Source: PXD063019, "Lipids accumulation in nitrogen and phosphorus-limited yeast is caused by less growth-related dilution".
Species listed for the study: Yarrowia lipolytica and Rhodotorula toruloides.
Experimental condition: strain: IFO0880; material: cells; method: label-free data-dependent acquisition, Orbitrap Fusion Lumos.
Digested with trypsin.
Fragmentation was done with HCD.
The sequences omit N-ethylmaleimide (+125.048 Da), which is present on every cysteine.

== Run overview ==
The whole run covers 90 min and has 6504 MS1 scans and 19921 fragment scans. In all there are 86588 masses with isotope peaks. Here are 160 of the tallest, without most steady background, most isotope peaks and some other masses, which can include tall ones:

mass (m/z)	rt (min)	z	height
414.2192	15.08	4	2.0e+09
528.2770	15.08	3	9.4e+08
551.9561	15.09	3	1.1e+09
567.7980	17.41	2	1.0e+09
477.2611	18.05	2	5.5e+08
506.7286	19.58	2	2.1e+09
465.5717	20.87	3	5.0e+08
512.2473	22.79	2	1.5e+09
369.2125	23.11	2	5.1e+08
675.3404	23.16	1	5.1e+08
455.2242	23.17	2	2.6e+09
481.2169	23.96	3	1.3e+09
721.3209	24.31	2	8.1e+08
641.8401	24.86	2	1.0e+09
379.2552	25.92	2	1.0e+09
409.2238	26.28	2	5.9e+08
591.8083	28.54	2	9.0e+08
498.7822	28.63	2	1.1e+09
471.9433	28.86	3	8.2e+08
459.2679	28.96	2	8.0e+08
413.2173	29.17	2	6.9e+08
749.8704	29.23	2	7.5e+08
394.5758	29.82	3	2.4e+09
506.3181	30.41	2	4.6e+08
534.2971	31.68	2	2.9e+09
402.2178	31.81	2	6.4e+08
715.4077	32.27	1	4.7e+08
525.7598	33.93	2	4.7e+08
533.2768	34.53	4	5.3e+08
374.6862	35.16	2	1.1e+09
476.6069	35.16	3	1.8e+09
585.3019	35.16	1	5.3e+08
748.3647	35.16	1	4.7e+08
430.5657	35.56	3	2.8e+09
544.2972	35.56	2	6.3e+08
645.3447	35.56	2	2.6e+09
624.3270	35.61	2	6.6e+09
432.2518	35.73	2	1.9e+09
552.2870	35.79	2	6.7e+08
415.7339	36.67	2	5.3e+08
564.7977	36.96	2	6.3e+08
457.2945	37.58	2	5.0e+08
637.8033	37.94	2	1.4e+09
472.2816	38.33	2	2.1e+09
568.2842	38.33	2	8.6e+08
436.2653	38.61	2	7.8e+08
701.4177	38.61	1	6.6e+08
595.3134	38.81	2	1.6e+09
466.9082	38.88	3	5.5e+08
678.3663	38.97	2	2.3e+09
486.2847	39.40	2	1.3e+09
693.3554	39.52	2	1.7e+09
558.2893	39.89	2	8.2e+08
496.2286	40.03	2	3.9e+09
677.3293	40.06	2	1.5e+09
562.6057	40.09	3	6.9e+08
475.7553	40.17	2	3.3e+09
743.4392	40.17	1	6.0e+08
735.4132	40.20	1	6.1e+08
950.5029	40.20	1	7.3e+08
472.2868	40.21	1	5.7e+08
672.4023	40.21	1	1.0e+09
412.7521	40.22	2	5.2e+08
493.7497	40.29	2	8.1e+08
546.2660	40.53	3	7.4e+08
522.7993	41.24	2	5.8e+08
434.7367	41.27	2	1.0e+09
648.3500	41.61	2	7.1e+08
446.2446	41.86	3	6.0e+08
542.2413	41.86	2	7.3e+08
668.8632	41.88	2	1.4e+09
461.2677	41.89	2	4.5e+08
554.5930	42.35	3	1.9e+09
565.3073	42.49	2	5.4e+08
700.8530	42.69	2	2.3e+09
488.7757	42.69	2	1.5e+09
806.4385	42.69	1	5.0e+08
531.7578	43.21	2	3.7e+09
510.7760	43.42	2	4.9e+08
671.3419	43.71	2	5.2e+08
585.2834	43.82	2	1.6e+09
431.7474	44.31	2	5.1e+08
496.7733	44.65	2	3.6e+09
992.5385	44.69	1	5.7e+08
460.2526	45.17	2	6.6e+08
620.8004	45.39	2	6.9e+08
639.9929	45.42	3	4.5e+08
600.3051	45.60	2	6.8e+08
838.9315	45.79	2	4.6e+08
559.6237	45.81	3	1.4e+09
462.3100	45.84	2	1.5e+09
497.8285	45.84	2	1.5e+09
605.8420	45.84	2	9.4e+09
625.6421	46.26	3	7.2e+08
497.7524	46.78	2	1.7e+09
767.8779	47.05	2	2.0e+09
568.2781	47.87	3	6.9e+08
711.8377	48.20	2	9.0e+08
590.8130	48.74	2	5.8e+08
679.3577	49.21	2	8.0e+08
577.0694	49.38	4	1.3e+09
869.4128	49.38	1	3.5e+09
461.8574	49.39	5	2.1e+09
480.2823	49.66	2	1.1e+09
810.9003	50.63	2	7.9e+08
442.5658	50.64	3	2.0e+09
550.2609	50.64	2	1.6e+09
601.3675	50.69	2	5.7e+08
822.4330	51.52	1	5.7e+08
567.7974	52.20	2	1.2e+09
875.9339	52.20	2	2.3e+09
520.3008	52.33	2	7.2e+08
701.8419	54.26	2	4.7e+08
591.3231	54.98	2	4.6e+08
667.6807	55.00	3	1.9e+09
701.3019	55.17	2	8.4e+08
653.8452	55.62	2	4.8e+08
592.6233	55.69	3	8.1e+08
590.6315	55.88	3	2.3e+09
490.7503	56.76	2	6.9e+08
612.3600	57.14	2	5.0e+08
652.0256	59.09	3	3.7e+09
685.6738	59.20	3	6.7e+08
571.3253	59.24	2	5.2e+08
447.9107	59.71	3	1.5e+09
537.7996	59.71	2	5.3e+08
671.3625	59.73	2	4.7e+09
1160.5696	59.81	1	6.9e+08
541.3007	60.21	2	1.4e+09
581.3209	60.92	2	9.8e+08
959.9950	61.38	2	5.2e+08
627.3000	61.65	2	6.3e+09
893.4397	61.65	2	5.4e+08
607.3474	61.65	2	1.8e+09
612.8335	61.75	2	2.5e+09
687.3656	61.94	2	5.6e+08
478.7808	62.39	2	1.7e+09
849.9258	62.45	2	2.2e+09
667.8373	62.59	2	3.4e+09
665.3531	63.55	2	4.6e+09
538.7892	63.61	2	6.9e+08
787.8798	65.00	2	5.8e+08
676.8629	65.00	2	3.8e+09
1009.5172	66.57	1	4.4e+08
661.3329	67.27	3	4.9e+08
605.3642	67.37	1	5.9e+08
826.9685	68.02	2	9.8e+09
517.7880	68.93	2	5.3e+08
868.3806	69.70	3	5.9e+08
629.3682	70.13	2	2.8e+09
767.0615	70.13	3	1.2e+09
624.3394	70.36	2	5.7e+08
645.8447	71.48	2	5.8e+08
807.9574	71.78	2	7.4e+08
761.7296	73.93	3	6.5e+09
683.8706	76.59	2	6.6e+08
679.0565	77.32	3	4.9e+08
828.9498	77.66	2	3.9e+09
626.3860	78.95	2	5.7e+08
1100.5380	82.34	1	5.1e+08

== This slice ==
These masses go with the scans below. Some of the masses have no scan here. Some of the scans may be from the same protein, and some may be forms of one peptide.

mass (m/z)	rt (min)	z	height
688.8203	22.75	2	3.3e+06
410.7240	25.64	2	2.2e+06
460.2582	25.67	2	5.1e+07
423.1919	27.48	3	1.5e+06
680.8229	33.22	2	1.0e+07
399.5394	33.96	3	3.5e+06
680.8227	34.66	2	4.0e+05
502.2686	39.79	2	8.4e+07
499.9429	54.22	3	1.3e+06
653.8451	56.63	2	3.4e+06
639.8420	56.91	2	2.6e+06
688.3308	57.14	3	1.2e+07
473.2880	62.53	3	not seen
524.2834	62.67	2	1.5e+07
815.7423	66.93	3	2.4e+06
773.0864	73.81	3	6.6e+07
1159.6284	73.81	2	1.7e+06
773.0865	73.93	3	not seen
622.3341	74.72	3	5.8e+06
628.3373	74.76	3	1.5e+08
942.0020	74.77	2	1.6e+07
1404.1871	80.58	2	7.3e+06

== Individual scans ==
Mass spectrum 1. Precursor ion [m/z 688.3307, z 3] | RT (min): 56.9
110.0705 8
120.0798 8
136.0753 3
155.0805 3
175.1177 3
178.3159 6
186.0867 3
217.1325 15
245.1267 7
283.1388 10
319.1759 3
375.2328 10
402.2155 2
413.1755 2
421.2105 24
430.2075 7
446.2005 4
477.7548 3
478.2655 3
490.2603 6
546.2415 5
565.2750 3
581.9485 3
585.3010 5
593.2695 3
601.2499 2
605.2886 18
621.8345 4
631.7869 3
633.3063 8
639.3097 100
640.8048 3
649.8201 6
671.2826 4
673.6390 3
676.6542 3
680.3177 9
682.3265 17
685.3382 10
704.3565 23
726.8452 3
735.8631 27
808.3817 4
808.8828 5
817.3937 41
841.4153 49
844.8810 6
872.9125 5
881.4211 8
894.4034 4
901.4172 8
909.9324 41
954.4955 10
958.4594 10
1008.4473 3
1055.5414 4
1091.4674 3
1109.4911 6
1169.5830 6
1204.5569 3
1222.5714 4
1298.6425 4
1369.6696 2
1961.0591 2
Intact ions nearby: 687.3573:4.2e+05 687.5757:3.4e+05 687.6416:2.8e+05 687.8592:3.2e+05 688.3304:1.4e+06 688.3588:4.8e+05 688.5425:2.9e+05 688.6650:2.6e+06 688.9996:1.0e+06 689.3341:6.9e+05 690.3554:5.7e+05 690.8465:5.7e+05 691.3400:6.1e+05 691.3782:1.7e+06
Interpretation: FPGQYTAENTIHVDDLSR - 0.99
Annotation:
| m/z | ion |
|---|---|
| 175.12 | y1 |
| 375.23 | y3 |
| 490.26 | y4 |
| 605.29 | y5 |
| 704.36 | y6 |
| 841.42 | y7 |
| 421.21 | y7^2 |
| 954.50 | y8 |
| 477.75 | y8^2 |
| 1055.54 | y9 |
| 1169.58 | y10 |
| 585.30 | y10^2 |
| 1298.64 | y11 |
| 649.82 | y11^2 |
| 1369.67 | y12 |
| 685.34 | y12^2 |
| 735.86 | y13^2 |
| 817.39 | y14^2 |
| 881.42 | y15^2 |
| 909.93 | y16^2 |
| 958.46 | y17^2 |
| 639.31 | y17^3 |
| 245.13 | b2 |
| 430.21 | b4 |
| 593.27 | b5 |
| 894.40 | b8 |
| 1008.45 | b9 |
| 1109.49 | b10 |
| 1222.57 | b11 |
| 680.32 | b12^2 |
| 844.88 | b15^2 |
| 901.42 | b16^2 |
| 808.38 | y14-H2O^2 |
| 808.88 | y14-NH3^2 |
| 872.91 | y15-NH3^2 |
| 413.18 | b4-NH3 |
| 1091.47 | b10-H2O |
| 1204.56 | b11-H2O |
| 217.13 | a2 |
| 402.22 | a4 |
| 565.28 | a5 |
| 682.33 | p-H2O^3 |
| 155.08 | internal-PG |
| 186.09 | internal-GQ |
| 283.14 | internal-PGQ |
| 446.20 | internal-PGQY |
| 110.07 | imm(H) |
| 120.08 | imm(F) |
| 136.08 | imm(Y) |

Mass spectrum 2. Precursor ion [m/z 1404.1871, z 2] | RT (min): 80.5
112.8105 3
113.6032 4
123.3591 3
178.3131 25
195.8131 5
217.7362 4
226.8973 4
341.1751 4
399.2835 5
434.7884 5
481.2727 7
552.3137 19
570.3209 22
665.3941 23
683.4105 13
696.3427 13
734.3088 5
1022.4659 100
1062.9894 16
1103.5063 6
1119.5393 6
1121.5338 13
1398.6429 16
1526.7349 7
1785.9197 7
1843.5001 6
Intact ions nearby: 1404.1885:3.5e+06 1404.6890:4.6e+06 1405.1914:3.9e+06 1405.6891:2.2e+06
Interpretation: GGATVLALPSQASQQGGYVPGGDWTFSR - 0.60
Annotation:
| m/z | ion |
|---|---|
| 696.34 | y5 |
| 1022.47 | y9 |
| 1121.53 | y10 |
| 1398.64 | y13 |
| 1062.99 | y20^2 |
| 1119.54 | y21^2 |
| 570.32 | b7 |
| 683.41 | b8 |
| 1785.92 | b19 |
| 1103.51 | y10-H2O |
| 481.27 | b6-H2O |
| 552.31 | b7-H2O |
| 665.39 | b8-H2O |

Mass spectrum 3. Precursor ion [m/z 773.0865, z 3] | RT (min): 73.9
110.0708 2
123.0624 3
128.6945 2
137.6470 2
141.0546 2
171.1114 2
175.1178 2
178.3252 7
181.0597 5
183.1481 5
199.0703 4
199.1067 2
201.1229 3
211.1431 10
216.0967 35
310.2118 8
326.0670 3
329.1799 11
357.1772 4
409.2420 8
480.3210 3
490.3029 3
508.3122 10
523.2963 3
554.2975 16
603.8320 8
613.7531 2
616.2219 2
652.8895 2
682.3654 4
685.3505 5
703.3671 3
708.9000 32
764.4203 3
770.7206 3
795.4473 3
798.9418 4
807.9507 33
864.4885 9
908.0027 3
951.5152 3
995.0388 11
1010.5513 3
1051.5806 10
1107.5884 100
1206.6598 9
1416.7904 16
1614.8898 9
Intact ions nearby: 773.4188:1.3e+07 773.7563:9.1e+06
Interpretation: SQLSSSLPTPLVPSQLGEHLAR - 0.99
Annotation:
| m/z | ion |
|---|---|
| 175.12 | y1 |
| 682.37 | y6 |
| 795.45 | y7 |
| 1010.55 | y9 |
| 1107.59 | y10 |
| 554.30 | y10^2 |
| 1206.66 | y11 |
| 603.83 | y11^2 |
| 1416.79 | y13 |
| 708.90 | y13^2 |
| 1614.89 | y15 |
| 807.95 | y15^2 |
| 864.49 | y16^2 |
| 908.00 | y17^2 |
| 951.52 | y18^2 |
| 995.04 | y19^2 |
| 1051.58 | y20^2 |
| 216.10 | b2 |
| 329.18 | b3 |
| 703.37 | b7 |
| 798.94 | y15-H2O^2 |
| 199.07 | b2-NH3 |
| 685.35 | b7-H2O |
| 171.11 | internal-LG |
| 183.15 | internal-LP-CO |
| 199.11 | internal-PT |
| 201.12 | internal-LS |
| 211.14 | internal-LP |
| 310.21 | internal-PLV |
| 409.24 | internal-LPTP |
| 508.31 | internal-PTPLV |
| 110.07 | imm(H) |

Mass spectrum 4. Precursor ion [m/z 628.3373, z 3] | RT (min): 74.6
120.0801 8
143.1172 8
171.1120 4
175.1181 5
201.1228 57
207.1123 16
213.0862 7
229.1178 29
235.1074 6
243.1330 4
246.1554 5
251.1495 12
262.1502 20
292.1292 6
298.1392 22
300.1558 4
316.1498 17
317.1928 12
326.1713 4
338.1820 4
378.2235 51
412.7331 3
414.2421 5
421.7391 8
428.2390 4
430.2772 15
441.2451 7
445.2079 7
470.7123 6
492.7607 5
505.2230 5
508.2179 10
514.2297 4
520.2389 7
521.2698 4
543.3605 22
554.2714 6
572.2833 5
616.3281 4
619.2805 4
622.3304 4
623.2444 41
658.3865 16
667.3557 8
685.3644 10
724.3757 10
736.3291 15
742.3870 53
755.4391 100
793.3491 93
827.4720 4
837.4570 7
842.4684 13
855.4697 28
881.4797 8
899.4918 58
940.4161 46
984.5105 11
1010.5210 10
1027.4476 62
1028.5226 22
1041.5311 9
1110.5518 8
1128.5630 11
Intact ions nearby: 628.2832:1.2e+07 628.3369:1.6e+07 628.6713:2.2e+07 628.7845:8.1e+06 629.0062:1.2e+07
Interpretation: LHSFSIGLEGSPDLLAAR - 0.99
Annotation:
| m/z | ion |
|---|---|
| 175.12 | y1 |
| 246.16 | y2 |
| 317.19 | y3 |
| 430.28 | y4 |
| 543.36 | y5 |
| 658.39 | y6 |
| 755.44 | y7 |
| 378.22 | y7^2 |
| 842.47 | y8 |
| 421.74 | y8^2 |
| 899.49 | y9 |
| 251.15 | b2 |
| 338.18 | b3 |
| 572.28 | b5 |
| 685.36 | b6 |
| 742.39 | b7 |
| 855.47 | b8 |
| 428.24 | b8^2 |
| 984.51 | b9 |
| 492.76 | b9^2 |
| 1041.53 | b10 |
| 521.27 | b10^2 |
| 1128.56 | b11 |
| 412.73 | y8-H2O^2 |
| 881.48 | y9-H2O |
| 441.25 | y9-H2O^2 |
| 1010.52 | y10-H2O |
| 554.27 | b5-H2O |
| 667.36 | b6-H2O |
| 724.38 | b7-H2O |
| 837.46 | b8-H2O |
| 1110.55 | b11-H2O |
| 827.47 | a8 |
| 622.33 | p-H2O^3 |
| 143.12 | internal-IG-CO |
| 171.11 | internal-IG |
| 201.12 | internal-SI |
| 207.11 | internal-SF-CO |
| 213.09 | internal-PD |
| 235.11 | internal-SF |
| 243.13 | internal-LE |
| 300.16 | internal-GLE |
| 326.17 | internal-PDL |
| 120.08 | imm(F) |
Another precursor seems to contribute: DLSFGIDMDSR (2+, m/z 628.28): b2 229.12, y2 262.15, b3 316.15, y4 508.22, b5 520.24, y5 623.24, y6 736.33, y7 793.35, y8 940.42, y9 1027.45

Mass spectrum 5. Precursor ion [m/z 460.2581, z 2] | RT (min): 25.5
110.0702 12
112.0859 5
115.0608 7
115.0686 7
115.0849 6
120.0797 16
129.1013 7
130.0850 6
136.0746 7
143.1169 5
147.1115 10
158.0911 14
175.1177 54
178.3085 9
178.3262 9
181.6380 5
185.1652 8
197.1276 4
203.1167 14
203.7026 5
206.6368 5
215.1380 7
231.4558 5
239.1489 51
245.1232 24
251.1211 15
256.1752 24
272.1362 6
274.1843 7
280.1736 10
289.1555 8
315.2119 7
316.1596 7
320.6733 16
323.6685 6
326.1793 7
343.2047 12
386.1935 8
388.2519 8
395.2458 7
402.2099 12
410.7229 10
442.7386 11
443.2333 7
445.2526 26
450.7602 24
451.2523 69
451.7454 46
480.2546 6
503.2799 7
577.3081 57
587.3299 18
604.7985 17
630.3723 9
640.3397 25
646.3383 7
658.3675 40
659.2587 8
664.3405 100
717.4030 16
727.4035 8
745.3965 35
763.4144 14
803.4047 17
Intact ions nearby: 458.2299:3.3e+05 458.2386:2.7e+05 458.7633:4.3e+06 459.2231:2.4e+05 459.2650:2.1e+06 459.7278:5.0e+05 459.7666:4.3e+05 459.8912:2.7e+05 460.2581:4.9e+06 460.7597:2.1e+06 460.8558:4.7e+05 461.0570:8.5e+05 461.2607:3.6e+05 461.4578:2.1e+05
Interpretation: VRSPFASR - 0.99
Annotation:
| m/z | ion |
|---|---|
| 175.12 | y1 |
| 480.25 | y4 |
| 577.31 | y5 |
| 289.16 | y5^2 |
| 664.34 | y6 |
| 410.72 | y7^2 |
| 256.18 | b2 |
| 343.20 | b3 |
| 587.33 | b5 |
| 658.37 | b6 |
| 745.40 | b7 |
| 158.09 | y1-NH3 |
| 245.12 | y2-NH3 |
| 316.16 | y3-NH3 |
| 646.34 | y6-H2O |
| 323.67 | y6-H2O^2 |
| 803.40 | y7-NH3 |
| 402.21 | y7-NH3^2 |
| 239.15 | b2-NH3 |
| 326.18 | b3-NH3 |
| 315.21 | a3 |
| 630.37 | a6 |
| 717.40 | a7 |
| 451.25 | p-H2O^2 |
| 451.75 | p-NH3^2 |
| 112.09 | imm(R-NH3) |
| 120.08 | imm(F) |

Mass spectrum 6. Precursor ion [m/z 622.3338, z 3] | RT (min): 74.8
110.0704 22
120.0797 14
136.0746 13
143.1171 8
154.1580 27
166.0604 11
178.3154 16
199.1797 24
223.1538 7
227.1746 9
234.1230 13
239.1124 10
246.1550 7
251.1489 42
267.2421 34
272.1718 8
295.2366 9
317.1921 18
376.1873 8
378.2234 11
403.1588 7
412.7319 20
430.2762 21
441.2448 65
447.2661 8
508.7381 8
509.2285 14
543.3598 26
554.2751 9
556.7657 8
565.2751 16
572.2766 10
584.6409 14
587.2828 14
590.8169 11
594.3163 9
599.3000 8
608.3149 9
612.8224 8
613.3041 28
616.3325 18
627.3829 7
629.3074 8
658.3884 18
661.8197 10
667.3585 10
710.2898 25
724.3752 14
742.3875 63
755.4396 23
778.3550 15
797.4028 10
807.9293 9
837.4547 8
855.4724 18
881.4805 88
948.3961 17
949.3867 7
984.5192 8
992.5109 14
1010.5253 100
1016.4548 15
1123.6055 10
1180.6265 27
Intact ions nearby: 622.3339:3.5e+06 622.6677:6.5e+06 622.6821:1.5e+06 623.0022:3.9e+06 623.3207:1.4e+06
Compared with scan 4, this peptide measures about 18.01 Da lighter. The peaks in common include scan 4's b9, y2, y3, y4, y5, y6, y7 and y7^2. Moved by the same mass, divided by the ion's charge: scan 4's y8^2 to 412.73, y9 to 881.48.
Interpretation: LHSFSIGLEGS[-18.0106]PDLLAAR - 0.90
Annotation:
| m/z | ion |
|---|---|
| 246.16 | y2 |
| 317.19 | y3 |
| 430.28 | y4 |
| 543.36 | y5 |
| 658.39 | y6 |
| 755.44 | y7 |
| 378.22 | y7^2 |
| 412.73 | y8^2 |
| 881.48 | y9 |
| 441.24 | y9^2 |
| 1010.53 | y10 |
| 1123.61 | y11 |
| 1180.63 | y12 |
| 590.82 | y12^2 |
| 807.93 | y16^2 |
| 584.64 | y17^3 |
| 251.15 | b2 |
| 572.28 | b5 |
| 742.39 | b7 |
| 855.47 | b8 |
| 984.52 | b9 |
| 661.82 | b13^2 |
| 992.51 | y10-H2O |
| 234.12 | b4-H2O^2 |
| 554.28 | b5-H2O |
| 667.36 | b6-H2O |
| 724.38 | b7-H2O |
| 837.45 | b8-H2O |
| 223.15 | a2 |
| 616.33 | p-H2O^3 |
| 199.18 | internal-LL-CO |
| 227.17 | internal-LL |
| 110.07 | imm(H) |
| 120.08 | imm(F) |

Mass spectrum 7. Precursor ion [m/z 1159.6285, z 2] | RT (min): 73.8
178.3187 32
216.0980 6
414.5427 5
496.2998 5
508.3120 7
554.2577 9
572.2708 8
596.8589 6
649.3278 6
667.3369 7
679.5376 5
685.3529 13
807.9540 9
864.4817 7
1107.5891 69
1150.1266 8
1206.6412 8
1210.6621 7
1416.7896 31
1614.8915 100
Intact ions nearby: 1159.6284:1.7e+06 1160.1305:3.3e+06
Interpretation: SQLSSSLPTPLVPSQLGEHLAR as its M+1 isotope - 0.90
Annotation:
| m/z | ion |
|---|---|
| 496.30 | y4 |
| 1107.59 | y10 |
| 1206.64 | y11 |
| 1416.79 | y13 |
| 1614.89 | y15 |
| 807.95 | y15^2 |
| 864.48 | y16^2 |
| 216.10 | b2 |
| 1210.66 | b12 |
| 572.27 | b6-H2O |
| 685.35 | b7-H2O |
| 1150.13 | p-H2O^2 |
| 508.31 | internal-PTPLV |

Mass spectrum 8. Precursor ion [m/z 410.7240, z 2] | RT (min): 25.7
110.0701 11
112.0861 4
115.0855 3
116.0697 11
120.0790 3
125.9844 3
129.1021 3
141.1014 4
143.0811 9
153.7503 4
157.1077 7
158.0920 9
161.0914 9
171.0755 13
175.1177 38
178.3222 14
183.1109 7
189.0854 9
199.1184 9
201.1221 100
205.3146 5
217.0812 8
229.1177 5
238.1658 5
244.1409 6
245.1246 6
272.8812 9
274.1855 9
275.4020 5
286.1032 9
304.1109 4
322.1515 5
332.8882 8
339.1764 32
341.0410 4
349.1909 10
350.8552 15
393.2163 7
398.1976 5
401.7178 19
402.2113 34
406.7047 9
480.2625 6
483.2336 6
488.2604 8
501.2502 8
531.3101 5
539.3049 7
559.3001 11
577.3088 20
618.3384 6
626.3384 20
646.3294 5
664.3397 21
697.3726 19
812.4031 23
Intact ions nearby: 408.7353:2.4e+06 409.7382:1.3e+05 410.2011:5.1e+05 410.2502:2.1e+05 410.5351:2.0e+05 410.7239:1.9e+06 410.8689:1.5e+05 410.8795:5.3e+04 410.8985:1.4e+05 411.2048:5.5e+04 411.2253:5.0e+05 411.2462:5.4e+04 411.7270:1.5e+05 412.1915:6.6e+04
Against scan 5, this peptide measures about 99.07 Da lighter. The two peak together, so the shorter may have broken off the longer in the ion source. Shared peaks include scan 5's y1, y4, y5 and y6. Moved by the same mass: scan 5's b3 to 244.14 (b2 here), b5 to 488.26 (b4 here), b6 to 559.30 (b5 here), b7 to 646.33 (b6 here).
Interpretation: RSPFASR - 0.99
Annotation:
| m/z | ion |
|---|---|
| 175.12 | y1 |
| 480.26 | y4 |
| 577.31 | y5 |
| 664.34 | y6 |
| 244.14 | b2 |
| 488.26 | b4 |
| 559.30 | b5 |
| 646.33 | b6 |
| 157.11 | y1-H2O |
| 158.09 | y1-NH3 |
| 245.12 | y2-NH3 |
| 618.34 | a6 |
| 401.72 | p-H2O^2 |
| 402.21 | p-NH3^2 |
| 112.09 | imm(R-NH3) |
| 120.08 | imm(F) |

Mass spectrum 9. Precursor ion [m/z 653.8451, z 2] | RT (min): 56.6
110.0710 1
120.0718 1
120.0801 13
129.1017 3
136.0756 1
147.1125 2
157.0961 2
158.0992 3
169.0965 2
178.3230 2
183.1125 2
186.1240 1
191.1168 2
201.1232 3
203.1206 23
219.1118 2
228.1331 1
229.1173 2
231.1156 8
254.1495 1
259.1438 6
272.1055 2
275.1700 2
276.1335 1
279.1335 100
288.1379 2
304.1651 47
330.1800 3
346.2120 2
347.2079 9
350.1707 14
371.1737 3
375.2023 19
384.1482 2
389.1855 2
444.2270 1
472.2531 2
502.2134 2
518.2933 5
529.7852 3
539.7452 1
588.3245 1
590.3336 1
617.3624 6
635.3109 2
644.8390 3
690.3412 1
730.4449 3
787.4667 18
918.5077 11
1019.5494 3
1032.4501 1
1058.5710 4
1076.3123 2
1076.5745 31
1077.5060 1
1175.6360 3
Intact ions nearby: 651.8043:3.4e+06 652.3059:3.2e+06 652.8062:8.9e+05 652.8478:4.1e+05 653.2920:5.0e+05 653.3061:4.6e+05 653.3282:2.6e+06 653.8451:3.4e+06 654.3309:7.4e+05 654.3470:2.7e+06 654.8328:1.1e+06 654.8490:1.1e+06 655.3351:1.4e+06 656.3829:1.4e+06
Interpretation: MVGTMGLVTAAGAK - 0.99
Annotation:
| m/z | ion |
|---|---|
| 147.11 | y1 |
| 275.17 | y3 |
| 346.21 | y4 |
| 518.29 | y6 |
| 617.36 | y7 |
| 730.44 | y8 |
| 787.47 | y9 |
| 918.51 | y10 |
| 1019.55 | y11 |
| 1076.57 | y12 |
| 1175.64 | y13 |
| 588.32 | y13^2 |
| 231.12 | b2 |
| 288.14 | b3 |
| 389.19 | b4 |
| 129.10 | y1-H2O |
| 201.12 | y2-NH3 |
| 1058.57 | y12-H2O |
| 529.79 | y12-H2O^2 |
| 371.17 | b4-H2O |
| 502.21 | b5-H2O |
| 203.12 | a2 |
| 644.84 | p-H2O^2 |

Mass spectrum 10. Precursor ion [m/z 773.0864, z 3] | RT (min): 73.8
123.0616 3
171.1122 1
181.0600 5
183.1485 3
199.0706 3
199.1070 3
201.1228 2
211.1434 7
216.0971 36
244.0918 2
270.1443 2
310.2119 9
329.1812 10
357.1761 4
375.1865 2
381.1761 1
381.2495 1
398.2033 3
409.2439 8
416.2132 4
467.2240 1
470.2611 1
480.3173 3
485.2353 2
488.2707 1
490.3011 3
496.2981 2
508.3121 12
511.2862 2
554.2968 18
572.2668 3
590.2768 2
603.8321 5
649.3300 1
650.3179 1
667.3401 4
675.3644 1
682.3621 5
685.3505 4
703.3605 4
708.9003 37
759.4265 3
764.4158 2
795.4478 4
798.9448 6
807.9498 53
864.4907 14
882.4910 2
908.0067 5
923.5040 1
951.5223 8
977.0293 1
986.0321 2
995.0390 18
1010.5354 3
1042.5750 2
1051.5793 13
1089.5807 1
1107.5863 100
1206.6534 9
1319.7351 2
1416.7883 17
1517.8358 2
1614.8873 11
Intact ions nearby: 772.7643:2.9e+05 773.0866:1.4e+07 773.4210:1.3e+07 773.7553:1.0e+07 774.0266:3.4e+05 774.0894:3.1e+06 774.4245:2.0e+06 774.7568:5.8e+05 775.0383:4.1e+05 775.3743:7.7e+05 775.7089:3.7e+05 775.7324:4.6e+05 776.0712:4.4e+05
Same precursor as scan 3 and at about the same time. Recurring here: scan 3's y13^2, y15, y15^2, y16^2, y17^2, y18^2, y19^2 and y20^2.
Interpretation: SQLSSSLPTPLVPSQLGEHLAR - 0.99
Annotation:
| m/z | ion |
|---|---|
| 496.30 | y4 |
| 682.36 | y6 |
| 795.45 | y7 |
| 923.50 | y8 |
| 1010.54 | y9 |
| 1107.59 | y10 |
| 554.30 | y10^2 |
| 1206.65 | y11 |
| 603.83 | y11^2 |
| 1319.74 | y12 |
| 1416.79 | y13 |
| 708.90 | y13^2 |
| 1517.84 | y14 |
| 759.43 | y14^2 |
| 1614.89 | y15 |
| 807.95 | y15^2 |
| 864.49 | y16^2 |
| 908.01 | y17^2 |
| 951.52 | y18^2 |
| 995.04 | y19^2 |
| 1051.58 | y20^2 |
| 216.10 | b2 |
| 329.18 | b3 |
| 416.21 | b4 |
| 590.28 | b6 |
| 703.36 | b7 |
| 1089.58 | y10-H2O |
| 798.94 | y15-H2O^2 |
| 986.03 | y19-H2O^2 |
| 1042.58 | y20-H2O^2 |
| 199.07 | b2-NH3 |
| 398.20 | b4-H2O |
| 485.24 | b5-H2O |
| 572.27 | b6-H2O |
| 685.35 | b7-H2O |
| 675.36 | a7 |
| 171.11 | internal-LG |
| 183.15 | internal-LP-CO |
| 199.11 | internal-PT |
| 201.12 | internal-LS |
| 211.14 | internal-LP |
| 310.21 | internal-PLV |
| 375.19 | internal-LSSS |
| 409.24 | internal-LPTP |
| 508.31 | internal-PTPLV |

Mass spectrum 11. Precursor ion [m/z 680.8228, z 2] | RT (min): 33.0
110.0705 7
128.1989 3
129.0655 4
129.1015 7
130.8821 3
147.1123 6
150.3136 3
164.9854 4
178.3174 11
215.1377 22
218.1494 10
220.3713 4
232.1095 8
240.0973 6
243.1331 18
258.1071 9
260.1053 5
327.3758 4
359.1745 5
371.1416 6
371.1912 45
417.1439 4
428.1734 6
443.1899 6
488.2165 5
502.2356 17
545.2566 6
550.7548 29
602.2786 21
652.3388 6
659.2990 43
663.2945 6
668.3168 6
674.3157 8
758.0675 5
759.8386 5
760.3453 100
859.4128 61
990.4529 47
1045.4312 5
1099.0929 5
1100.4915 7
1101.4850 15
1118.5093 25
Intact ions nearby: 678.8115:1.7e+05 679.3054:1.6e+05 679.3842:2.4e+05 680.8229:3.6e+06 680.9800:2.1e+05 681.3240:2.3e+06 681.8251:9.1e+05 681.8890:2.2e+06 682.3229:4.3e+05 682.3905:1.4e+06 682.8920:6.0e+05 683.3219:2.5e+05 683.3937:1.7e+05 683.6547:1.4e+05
Interpretation: IEQMVTGGPDDAK - 0.99
Annotation:
| m/z | ion |
|---|---|
| 147.11 | y1 |
| 218.15 | y2 |
| 545.26 | y5 |
| 602.28 | y6 |
| 659.30 | y7 |
| 760.35 | y8 |
| 859.41 | y9 |
| 990.45 | y10 |
| 1118.51 | y11 |
| 243.13 | b2 |
| 371.19 | b3 |
| 502.24 | b4 |
| 129.10 | y1-H2O |
| 1100.49 | y11-H2O |
| 1101.49 | y11-NH3 |
| 550.75 | y11-H2O^2 |
| 215.14 | a2 |
| 232.11 | internal-QM-CO |
| 240.10 | internal-EQ-H2O |
| 258.11 | internal-EQ |
| 260.11 | internal-QM |
| 359.17 | internal-QMV |
| 488.22 | internal-EQMV |

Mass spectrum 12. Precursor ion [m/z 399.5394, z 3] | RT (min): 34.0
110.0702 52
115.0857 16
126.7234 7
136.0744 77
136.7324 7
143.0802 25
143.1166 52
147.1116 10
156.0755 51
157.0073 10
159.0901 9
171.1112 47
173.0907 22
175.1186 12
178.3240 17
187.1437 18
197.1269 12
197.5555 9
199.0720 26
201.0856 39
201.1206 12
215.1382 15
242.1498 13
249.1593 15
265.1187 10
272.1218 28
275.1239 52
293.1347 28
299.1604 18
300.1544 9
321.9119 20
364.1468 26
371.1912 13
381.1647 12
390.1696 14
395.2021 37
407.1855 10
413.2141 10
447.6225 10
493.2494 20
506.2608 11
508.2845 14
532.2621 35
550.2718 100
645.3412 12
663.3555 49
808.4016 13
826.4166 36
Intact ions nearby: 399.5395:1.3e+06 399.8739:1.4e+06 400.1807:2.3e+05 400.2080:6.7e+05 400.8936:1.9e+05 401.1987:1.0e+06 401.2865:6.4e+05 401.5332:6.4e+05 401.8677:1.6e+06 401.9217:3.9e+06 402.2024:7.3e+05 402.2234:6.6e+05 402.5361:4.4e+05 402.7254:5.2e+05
Interpretation: VAAEYLGTVHH - 0.99
Annotation:
| m/z | ion |
|---|---|
| 156.08 | y1 |
| 293.13 | y2 |
| 493.25 | y4 |
| 550.27 | y5 |
| 663.36 | y6 |
| 826.42 | y7 |
| 171.11 | b2 |
| 242.15 | b3 |
| 371.19 | b4 |
| 275.12 | y2-H2O |
| 532.26 | y5-H2O |
| 645.34 | y6-H2O |
| 808.40 | y7-H2O |
| 143.12 | a2 |
| 115.09 | internal-AA-CO |
| 143.08 | internal-AA |
| 173.09 | internal-AE-CO |
| 201.09 | internal-AE |
| 201.12 | internal-TV |
| 272.12 | internal-AAE |
| 364.15 | internal-AEY |
| 395.20 | internal-GTVH |
| 110.07 | imm(H) |
| 136.07 | imm(Y) |

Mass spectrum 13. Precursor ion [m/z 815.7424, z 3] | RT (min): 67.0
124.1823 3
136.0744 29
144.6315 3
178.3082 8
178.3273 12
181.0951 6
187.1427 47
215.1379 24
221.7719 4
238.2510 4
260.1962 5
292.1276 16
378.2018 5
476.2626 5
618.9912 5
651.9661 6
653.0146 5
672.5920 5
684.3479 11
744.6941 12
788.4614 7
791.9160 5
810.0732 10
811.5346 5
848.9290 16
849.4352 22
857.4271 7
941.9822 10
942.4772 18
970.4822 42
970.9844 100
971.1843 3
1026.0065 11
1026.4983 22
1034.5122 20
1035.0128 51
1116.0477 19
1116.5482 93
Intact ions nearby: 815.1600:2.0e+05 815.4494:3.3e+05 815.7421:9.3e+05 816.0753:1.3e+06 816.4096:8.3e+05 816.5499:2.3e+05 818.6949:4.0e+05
Interpretation: TLYQGWNSQRPGTVYFASELK - 0.90
Annotation:
| m/z | ion |
|---|---|
| 260.20 | y2 |
| 476.26 | y4 |
| 857.43 | y7 |
| 791.92 | y14^2 |
| 848.93 | y15^2 |
| 941.98 | y16^2 |
| 970.48 | y17^2 |
| 1034.51 | y18^2 |
| 1116.05 | y19^2 |
| 215.14 | b2 |
| 378.20 | b3 |
| 1026.01 | y18-NH3^2 |
| 187.14 | a2 |
| 810.07 | p-NH3^3 |
| 136.07 | imm(Y) |
| 849.44 | y15^2 iso1 |
| 942.48 | y16^2 iso1 |

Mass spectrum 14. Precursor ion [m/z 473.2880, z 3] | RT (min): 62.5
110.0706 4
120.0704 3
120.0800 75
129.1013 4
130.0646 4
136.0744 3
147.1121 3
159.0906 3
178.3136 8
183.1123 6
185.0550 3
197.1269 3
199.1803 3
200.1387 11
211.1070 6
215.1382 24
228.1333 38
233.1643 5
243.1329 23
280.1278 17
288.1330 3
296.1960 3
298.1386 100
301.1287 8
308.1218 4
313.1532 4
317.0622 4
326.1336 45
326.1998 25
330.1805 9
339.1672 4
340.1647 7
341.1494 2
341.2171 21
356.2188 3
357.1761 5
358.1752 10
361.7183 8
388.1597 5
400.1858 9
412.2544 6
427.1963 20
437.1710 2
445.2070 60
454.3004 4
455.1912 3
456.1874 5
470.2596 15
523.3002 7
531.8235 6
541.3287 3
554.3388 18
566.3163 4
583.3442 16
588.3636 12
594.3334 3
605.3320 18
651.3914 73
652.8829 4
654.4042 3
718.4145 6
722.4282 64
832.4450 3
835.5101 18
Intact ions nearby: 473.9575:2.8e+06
Interpretation: LEINLIAPPRPGK - 0.99
Annotation:
| m/z | ion |
|---|---|
| 147.11 | y1 |
| 554.34 | y5 |
| 651.39 | y6 |
| 326.20 | y6^2 |
| 722.43 | y7 |
| 361.72 | y7^2 |
| 835.51 | y8 |
| 531.82 | y10^2 |
| 588.36 | y11^2 |
| 652.88 | y12^2 |
| 243.13 | b2 |
| 356.22 | b3 |
| 470.26 | b4 |
| 583.34 | b5 |
| 129.10 | y1-H2O |
| 566.32 | b5-NH3 |
| 215.14 | a2 |
| 339.17 | internal-EIN-H2O |
| 341.22 | internal-INL |
| 357.18 | internal-EIN |
| 412.25 | internal-NLIA |
| 454.30 | internal-INLI |

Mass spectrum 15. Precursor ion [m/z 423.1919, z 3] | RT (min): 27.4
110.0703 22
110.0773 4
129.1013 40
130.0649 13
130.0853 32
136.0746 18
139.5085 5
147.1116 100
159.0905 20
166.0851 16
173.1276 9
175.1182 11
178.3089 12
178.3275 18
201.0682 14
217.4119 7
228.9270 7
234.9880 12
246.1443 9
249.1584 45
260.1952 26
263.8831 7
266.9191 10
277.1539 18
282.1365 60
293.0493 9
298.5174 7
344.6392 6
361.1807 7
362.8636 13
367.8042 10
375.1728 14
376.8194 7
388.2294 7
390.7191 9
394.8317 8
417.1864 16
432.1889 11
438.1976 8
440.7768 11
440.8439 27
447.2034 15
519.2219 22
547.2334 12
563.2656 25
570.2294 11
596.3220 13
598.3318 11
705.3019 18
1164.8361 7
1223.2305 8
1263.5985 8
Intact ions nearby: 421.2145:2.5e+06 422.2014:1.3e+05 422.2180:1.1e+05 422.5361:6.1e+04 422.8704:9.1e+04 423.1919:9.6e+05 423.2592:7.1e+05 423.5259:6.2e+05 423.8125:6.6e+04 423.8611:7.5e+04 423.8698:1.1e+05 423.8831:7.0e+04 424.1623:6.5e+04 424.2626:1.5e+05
Interpretation: HRGPDWSGCK - 0.99
Annotation:
| m/z | ion |
|---|---|
| 147.11 | y1 |
| 375.17 | y2 |
| 432.19 | y3 |
| 519.22 | y4 |
| 705.30 | y5 |
| 563.27 | b5 |
| 282.14 | b5^2 |
| 447.20 | b8^2 |
| 129.10 | y1-H2O |
| 130.09 | y1-NH3 |
| 344.64 | y5-NH3^2 |
| 438.20 | b8-H2O^2 |
| 417.19 | p-H2O^3 |
| 110.07 | imm(H) |
| 159.09 | imm(W) |

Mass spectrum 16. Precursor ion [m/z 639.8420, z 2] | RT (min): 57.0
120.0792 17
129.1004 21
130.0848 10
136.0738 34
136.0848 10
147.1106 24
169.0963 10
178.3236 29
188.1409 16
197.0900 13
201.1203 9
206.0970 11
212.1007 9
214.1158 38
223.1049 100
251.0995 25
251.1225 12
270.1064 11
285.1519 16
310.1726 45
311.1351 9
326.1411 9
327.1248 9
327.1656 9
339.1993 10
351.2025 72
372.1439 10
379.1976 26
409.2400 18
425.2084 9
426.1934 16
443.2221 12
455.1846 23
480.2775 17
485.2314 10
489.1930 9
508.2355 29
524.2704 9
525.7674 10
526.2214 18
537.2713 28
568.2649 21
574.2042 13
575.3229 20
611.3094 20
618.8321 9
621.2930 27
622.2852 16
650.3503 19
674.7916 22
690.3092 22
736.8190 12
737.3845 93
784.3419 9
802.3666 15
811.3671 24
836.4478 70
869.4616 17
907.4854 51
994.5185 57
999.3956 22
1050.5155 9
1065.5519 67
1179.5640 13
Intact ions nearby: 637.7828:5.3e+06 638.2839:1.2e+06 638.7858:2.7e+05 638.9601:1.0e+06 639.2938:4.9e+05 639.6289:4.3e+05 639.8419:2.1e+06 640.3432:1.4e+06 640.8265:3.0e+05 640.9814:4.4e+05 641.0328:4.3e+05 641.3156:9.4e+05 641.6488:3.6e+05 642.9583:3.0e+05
Interpretation: VNASAVSLFQSR - 0.99
Annotation:
| m/z | ion |
|---|---|
| 537.27 | y4 |
| 650.35 | y5 |
| 737.38 | y6 |
| 836.45 | y7 |
| 907.49 | y8 |
| 994.52 | y9 |
| 1065.55 | y10 |
| 214.12 | b2 |
| 285.15 | b3 |
| 443.22 | b5 |
| 197.09 | b2-NH3 |
| 425.21 | b5-H2O |
| 426.19 | b5-NH3 |
| 524.27 | b6-H2O |
| 611.31 | b7-H2O |
| 120.08 | imm(F) |

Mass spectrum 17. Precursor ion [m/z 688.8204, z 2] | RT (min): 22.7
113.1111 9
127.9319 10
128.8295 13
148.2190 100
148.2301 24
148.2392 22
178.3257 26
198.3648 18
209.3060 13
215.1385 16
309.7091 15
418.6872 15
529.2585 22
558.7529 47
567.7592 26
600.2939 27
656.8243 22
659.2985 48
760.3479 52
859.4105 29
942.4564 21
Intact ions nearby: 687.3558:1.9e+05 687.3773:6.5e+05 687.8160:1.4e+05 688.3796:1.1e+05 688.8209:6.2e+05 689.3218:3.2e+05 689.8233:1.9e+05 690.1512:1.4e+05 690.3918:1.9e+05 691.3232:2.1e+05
Relative to scan 11, the neutral mass is about 16.00 Da heavier. Shared peaks include that scan's y7, y8 and y9.
Interpretation: IEQM[+15.9949]VTGGPDDAK - 0.90
Annotation:
| m/z | ion |
|---|---|
| 659.30 | y7 |
| 760.35 | y8 |
| 859.41 | y9 |
| 567.76 | y11^2 |
| 942.46 | y10-CH4SO |
| 558.75 | y11-H2O^2 |
| 215.14 | a2 |
| 656.82 | p-CH4SO^2 |

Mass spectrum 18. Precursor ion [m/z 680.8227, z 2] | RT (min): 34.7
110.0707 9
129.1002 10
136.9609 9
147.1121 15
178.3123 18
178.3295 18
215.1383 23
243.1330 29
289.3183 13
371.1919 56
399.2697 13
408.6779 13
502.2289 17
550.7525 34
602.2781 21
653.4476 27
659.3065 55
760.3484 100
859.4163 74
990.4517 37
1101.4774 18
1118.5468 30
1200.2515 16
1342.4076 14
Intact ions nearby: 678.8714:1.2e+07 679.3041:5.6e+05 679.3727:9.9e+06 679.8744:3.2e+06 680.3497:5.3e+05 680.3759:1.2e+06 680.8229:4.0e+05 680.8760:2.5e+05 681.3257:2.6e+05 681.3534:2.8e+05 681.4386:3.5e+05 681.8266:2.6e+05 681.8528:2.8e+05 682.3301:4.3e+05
The same precursor as scan 11, but 2 min later. Recurring here: that scan's b3, b4, y1, y6, y7, y8, y9 and y10.
Interpretation: IEQMVTGGPDDAK - 0.99
Annotation:
| m/z | ion |
|---|---|
| 147.11 | y1 |
| 602.28 | y6 |
| 659.31 | y7 |
| 760.35 | y8 |
| 859.42 | y9 |
| 990.45 | y10 |
| 243.13 | b2 |
| 371.19 | b3 |
| 502.23 | b4 |
| 1101.48 | y11-NH3 |
| 550.75 | y11-H2O^2 |
| 215.14 | a2 |

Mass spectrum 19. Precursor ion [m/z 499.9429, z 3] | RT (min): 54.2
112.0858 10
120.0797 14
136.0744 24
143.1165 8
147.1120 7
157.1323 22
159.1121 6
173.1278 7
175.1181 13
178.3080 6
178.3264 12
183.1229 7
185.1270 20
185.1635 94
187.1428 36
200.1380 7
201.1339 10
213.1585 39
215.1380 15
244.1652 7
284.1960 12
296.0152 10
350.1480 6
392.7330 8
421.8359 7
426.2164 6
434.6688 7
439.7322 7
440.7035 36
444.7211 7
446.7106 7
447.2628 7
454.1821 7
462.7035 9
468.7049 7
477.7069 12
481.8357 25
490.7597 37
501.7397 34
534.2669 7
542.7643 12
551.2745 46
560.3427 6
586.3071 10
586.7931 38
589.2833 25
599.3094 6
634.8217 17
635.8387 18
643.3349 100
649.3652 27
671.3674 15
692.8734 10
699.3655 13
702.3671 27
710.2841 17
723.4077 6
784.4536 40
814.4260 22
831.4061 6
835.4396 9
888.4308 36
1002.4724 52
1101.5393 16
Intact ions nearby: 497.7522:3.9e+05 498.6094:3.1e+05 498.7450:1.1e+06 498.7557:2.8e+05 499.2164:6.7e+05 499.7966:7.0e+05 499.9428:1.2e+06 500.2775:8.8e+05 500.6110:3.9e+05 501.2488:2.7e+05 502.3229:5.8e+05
Interpretation: LVLAVNGEIYNHR - 0.99
Annotation:
| m/z | ion |
|---|---|
| 175.12 | y1 |
| 426.22 | y3 |
| 589.28 | y4 |
| 702.37 | y5 |
| 831.41 | y6 |
| 888.43 | y7 |
| 444.72 | y7^2 |
| 1002.47 | y8 |
| 501.74 | y8^2 |
| 1101.54 | y9 |
| 551.27 | y9^2 |
| 586.79 | y10^2 |
| 643.33 | y11^2 |
| 692.87 | y12^2 |
| 213.16 | b2 |
| 542.76 | y9-NH3^2 |
| 634.82 | y11-NH3^2 |
| 185.16 | a2 |
| 157.13 | internal-LA-CO |
| 185.13 | internal-LA |
| 284.20 | internal-VLA |
| 112.09 | imm(R-NH3) |
| 136.07 | imm(Y) |

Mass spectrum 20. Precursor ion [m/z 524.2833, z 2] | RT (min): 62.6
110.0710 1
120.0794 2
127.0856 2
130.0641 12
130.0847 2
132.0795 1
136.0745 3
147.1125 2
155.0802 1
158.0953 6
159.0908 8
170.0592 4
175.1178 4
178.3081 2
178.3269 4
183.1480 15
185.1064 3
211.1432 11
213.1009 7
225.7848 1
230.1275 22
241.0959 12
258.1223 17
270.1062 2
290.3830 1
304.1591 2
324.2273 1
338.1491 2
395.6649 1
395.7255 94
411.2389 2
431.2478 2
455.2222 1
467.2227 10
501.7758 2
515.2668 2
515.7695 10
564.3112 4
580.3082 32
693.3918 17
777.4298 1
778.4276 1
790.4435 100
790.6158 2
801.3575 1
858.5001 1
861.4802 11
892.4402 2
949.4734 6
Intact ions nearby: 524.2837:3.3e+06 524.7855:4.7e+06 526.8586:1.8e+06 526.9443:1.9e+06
Interpretation: WAPLLYER - 0.99
Annotation:
| m/z | ion |
|---|---|
| 175.12 | y1 |
| 304.16 | y2 |
| 467.22 | y3 |
| 580.31 | y4 |
| 693.39 | y5 |
| 790.44 | y6 |
| 395.73 | y6^2 |
| 861.48 | y7 |
| 431.25 | y7^2 |
| 258.12 | b2 |
| 230.13 | a2 |
| 515.77 | p-NH3^2 |
| 183.15 | internal-PL-CO |
| 211.14 | internal-PL |
| 324.23 | internal-PLL |
| 136.07 | imm(Y) |
| 159.09 | imm(W) |

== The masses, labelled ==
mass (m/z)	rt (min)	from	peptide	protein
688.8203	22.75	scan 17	IEQM[+15.9949]VTGGPDDAK	Calcineurin-like phosphoesterase domain-containing protein (A0A2T0A3W2)
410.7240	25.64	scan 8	RSPFASR	Uncharacterized protein (A0A0K3CH52)
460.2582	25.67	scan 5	VRSPFASR	Uncharacterized protein (A0A0K3CH52)
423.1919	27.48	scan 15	HRGPDWSGCK	asparagine synthase (glutamine-hydrolyzing) (A0A2T0A6F3)
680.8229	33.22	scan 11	IEQMVTGGPDDAK	Calcineurin-like phosphoesterase domain-containing protein (A0A2T0A3W2)
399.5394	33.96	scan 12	VAAEYLGTVHH	asparagine synthase (glutamine-hydrolyzing) (A0A2T0A6F3)
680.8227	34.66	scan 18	IEQMVTGGPDDAK	Calcineurin-like phosphoesterase domain-containing protein (A0A2T0A3W2)
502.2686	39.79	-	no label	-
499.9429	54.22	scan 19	LVLAVNGEIYNHR	asparagine synthase (glutamine-hydrolyzing) (A0A2T0A6F3)
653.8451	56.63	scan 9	MVGTMGLVTAAGAK	Cytochrome b-c1 complex subunit Rieske, mitochondrial (A0A0K3CGZ5)
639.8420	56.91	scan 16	VNASAVSLFQSR	Cytochrome b-c1 complex subunit Rieske, mitochondrial (A0A0K3CGZ5)
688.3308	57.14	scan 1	FPGQYTAENTIHVDDLSR	RHTO0S04e02146g1_1 (A0A061ANM3)
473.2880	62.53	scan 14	LEINLIAPPRPGK	RHTO0S04e02146g1_1 (A0A061ANM3)
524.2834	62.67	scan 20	WAPLLYER	Calcineurin-like phosphoesterase domain-containing protein (A0A2T0A3W2)
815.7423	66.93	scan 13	TLYQGWNSQRPGTVYFASELK	asparagine synthase (glutamine-hydrolyzing) (A0A2T0A6F3)
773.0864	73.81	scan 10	SQLSSSLPTPLVPSQLGEHLAR	RINT-1 family protein (A0A2T0A5E6)
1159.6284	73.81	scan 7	SQLSSSLPTPLVPSQLGEHLAR as its M+1 isotope	RINT-1 family protein (A0A2T0A5E6)
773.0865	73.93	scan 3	SQLSSSLPTPLVPSQLGEHLAR	RINT-1 family protein (A0A2T0A5E6)
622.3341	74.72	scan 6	LHSFSIGLEGS[-18.0106]PDLLAAR	asparagine synthase (glutamine-hydrolyzing) (A0A2T0A6F3)
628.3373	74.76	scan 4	LHSFSIGLEGSPDLLAAR	asparagine synthase (glutamine-hydrolyzing) (A0A2T0A6F3)
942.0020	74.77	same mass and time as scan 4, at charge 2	LHSFSIGLEGSPDLLAAR	asparagine synthase (glutamine-hydrolyzing) (A0A2T0A6F3)
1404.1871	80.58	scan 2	GGATVLALPSQASQQGGYVPGGDWTFSR (uncertain)	RINT-1 family protein (A0A2T0A5E6), if the peptide is right

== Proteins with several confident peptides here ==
- Scans 1 and 14: 2 peptides of RHTO0S04e02146g1_1 (RHTO0S_04e02146g, A0A061ANM3). These scans cover residues 180-192 and 303-320 of its 398 residues.
- Scans 4, 6, 12, 13, 15 and 19: 5 peptides of asparagine synthase (glutamine-hydrolyzing) (AAT19DRAFT_15137, A0A2T0A6F3). These scans cover residues 31-40, 71-83, 148-168 and 306-334 of its 605 residues.
- Scans 5 and 8: 2 peptides of Uncharacterized protein (FGENESH: predicted gene_4.153, A0A0K3CH52). These scans cover residues 188-195 of its 236 residues.
- Scans 9 and 16: 2 peptides of Cytochrome b-c1 complex subunit Rieske, mitochondrial (FGENESH: predicted gene_4.93, A0A0K3CGZ5). These scans cover residues 73-84 and 121-134 of its 278 residues.
- Scans 11, 17, 18 and 20: 2 peptides of Calcineurin-like phosphoesterase domain-containing protein (AAT19DRAFT_16631, A0A2T0A3W2). These scans cover residues 267-279 and 395-402 of its 845 residues.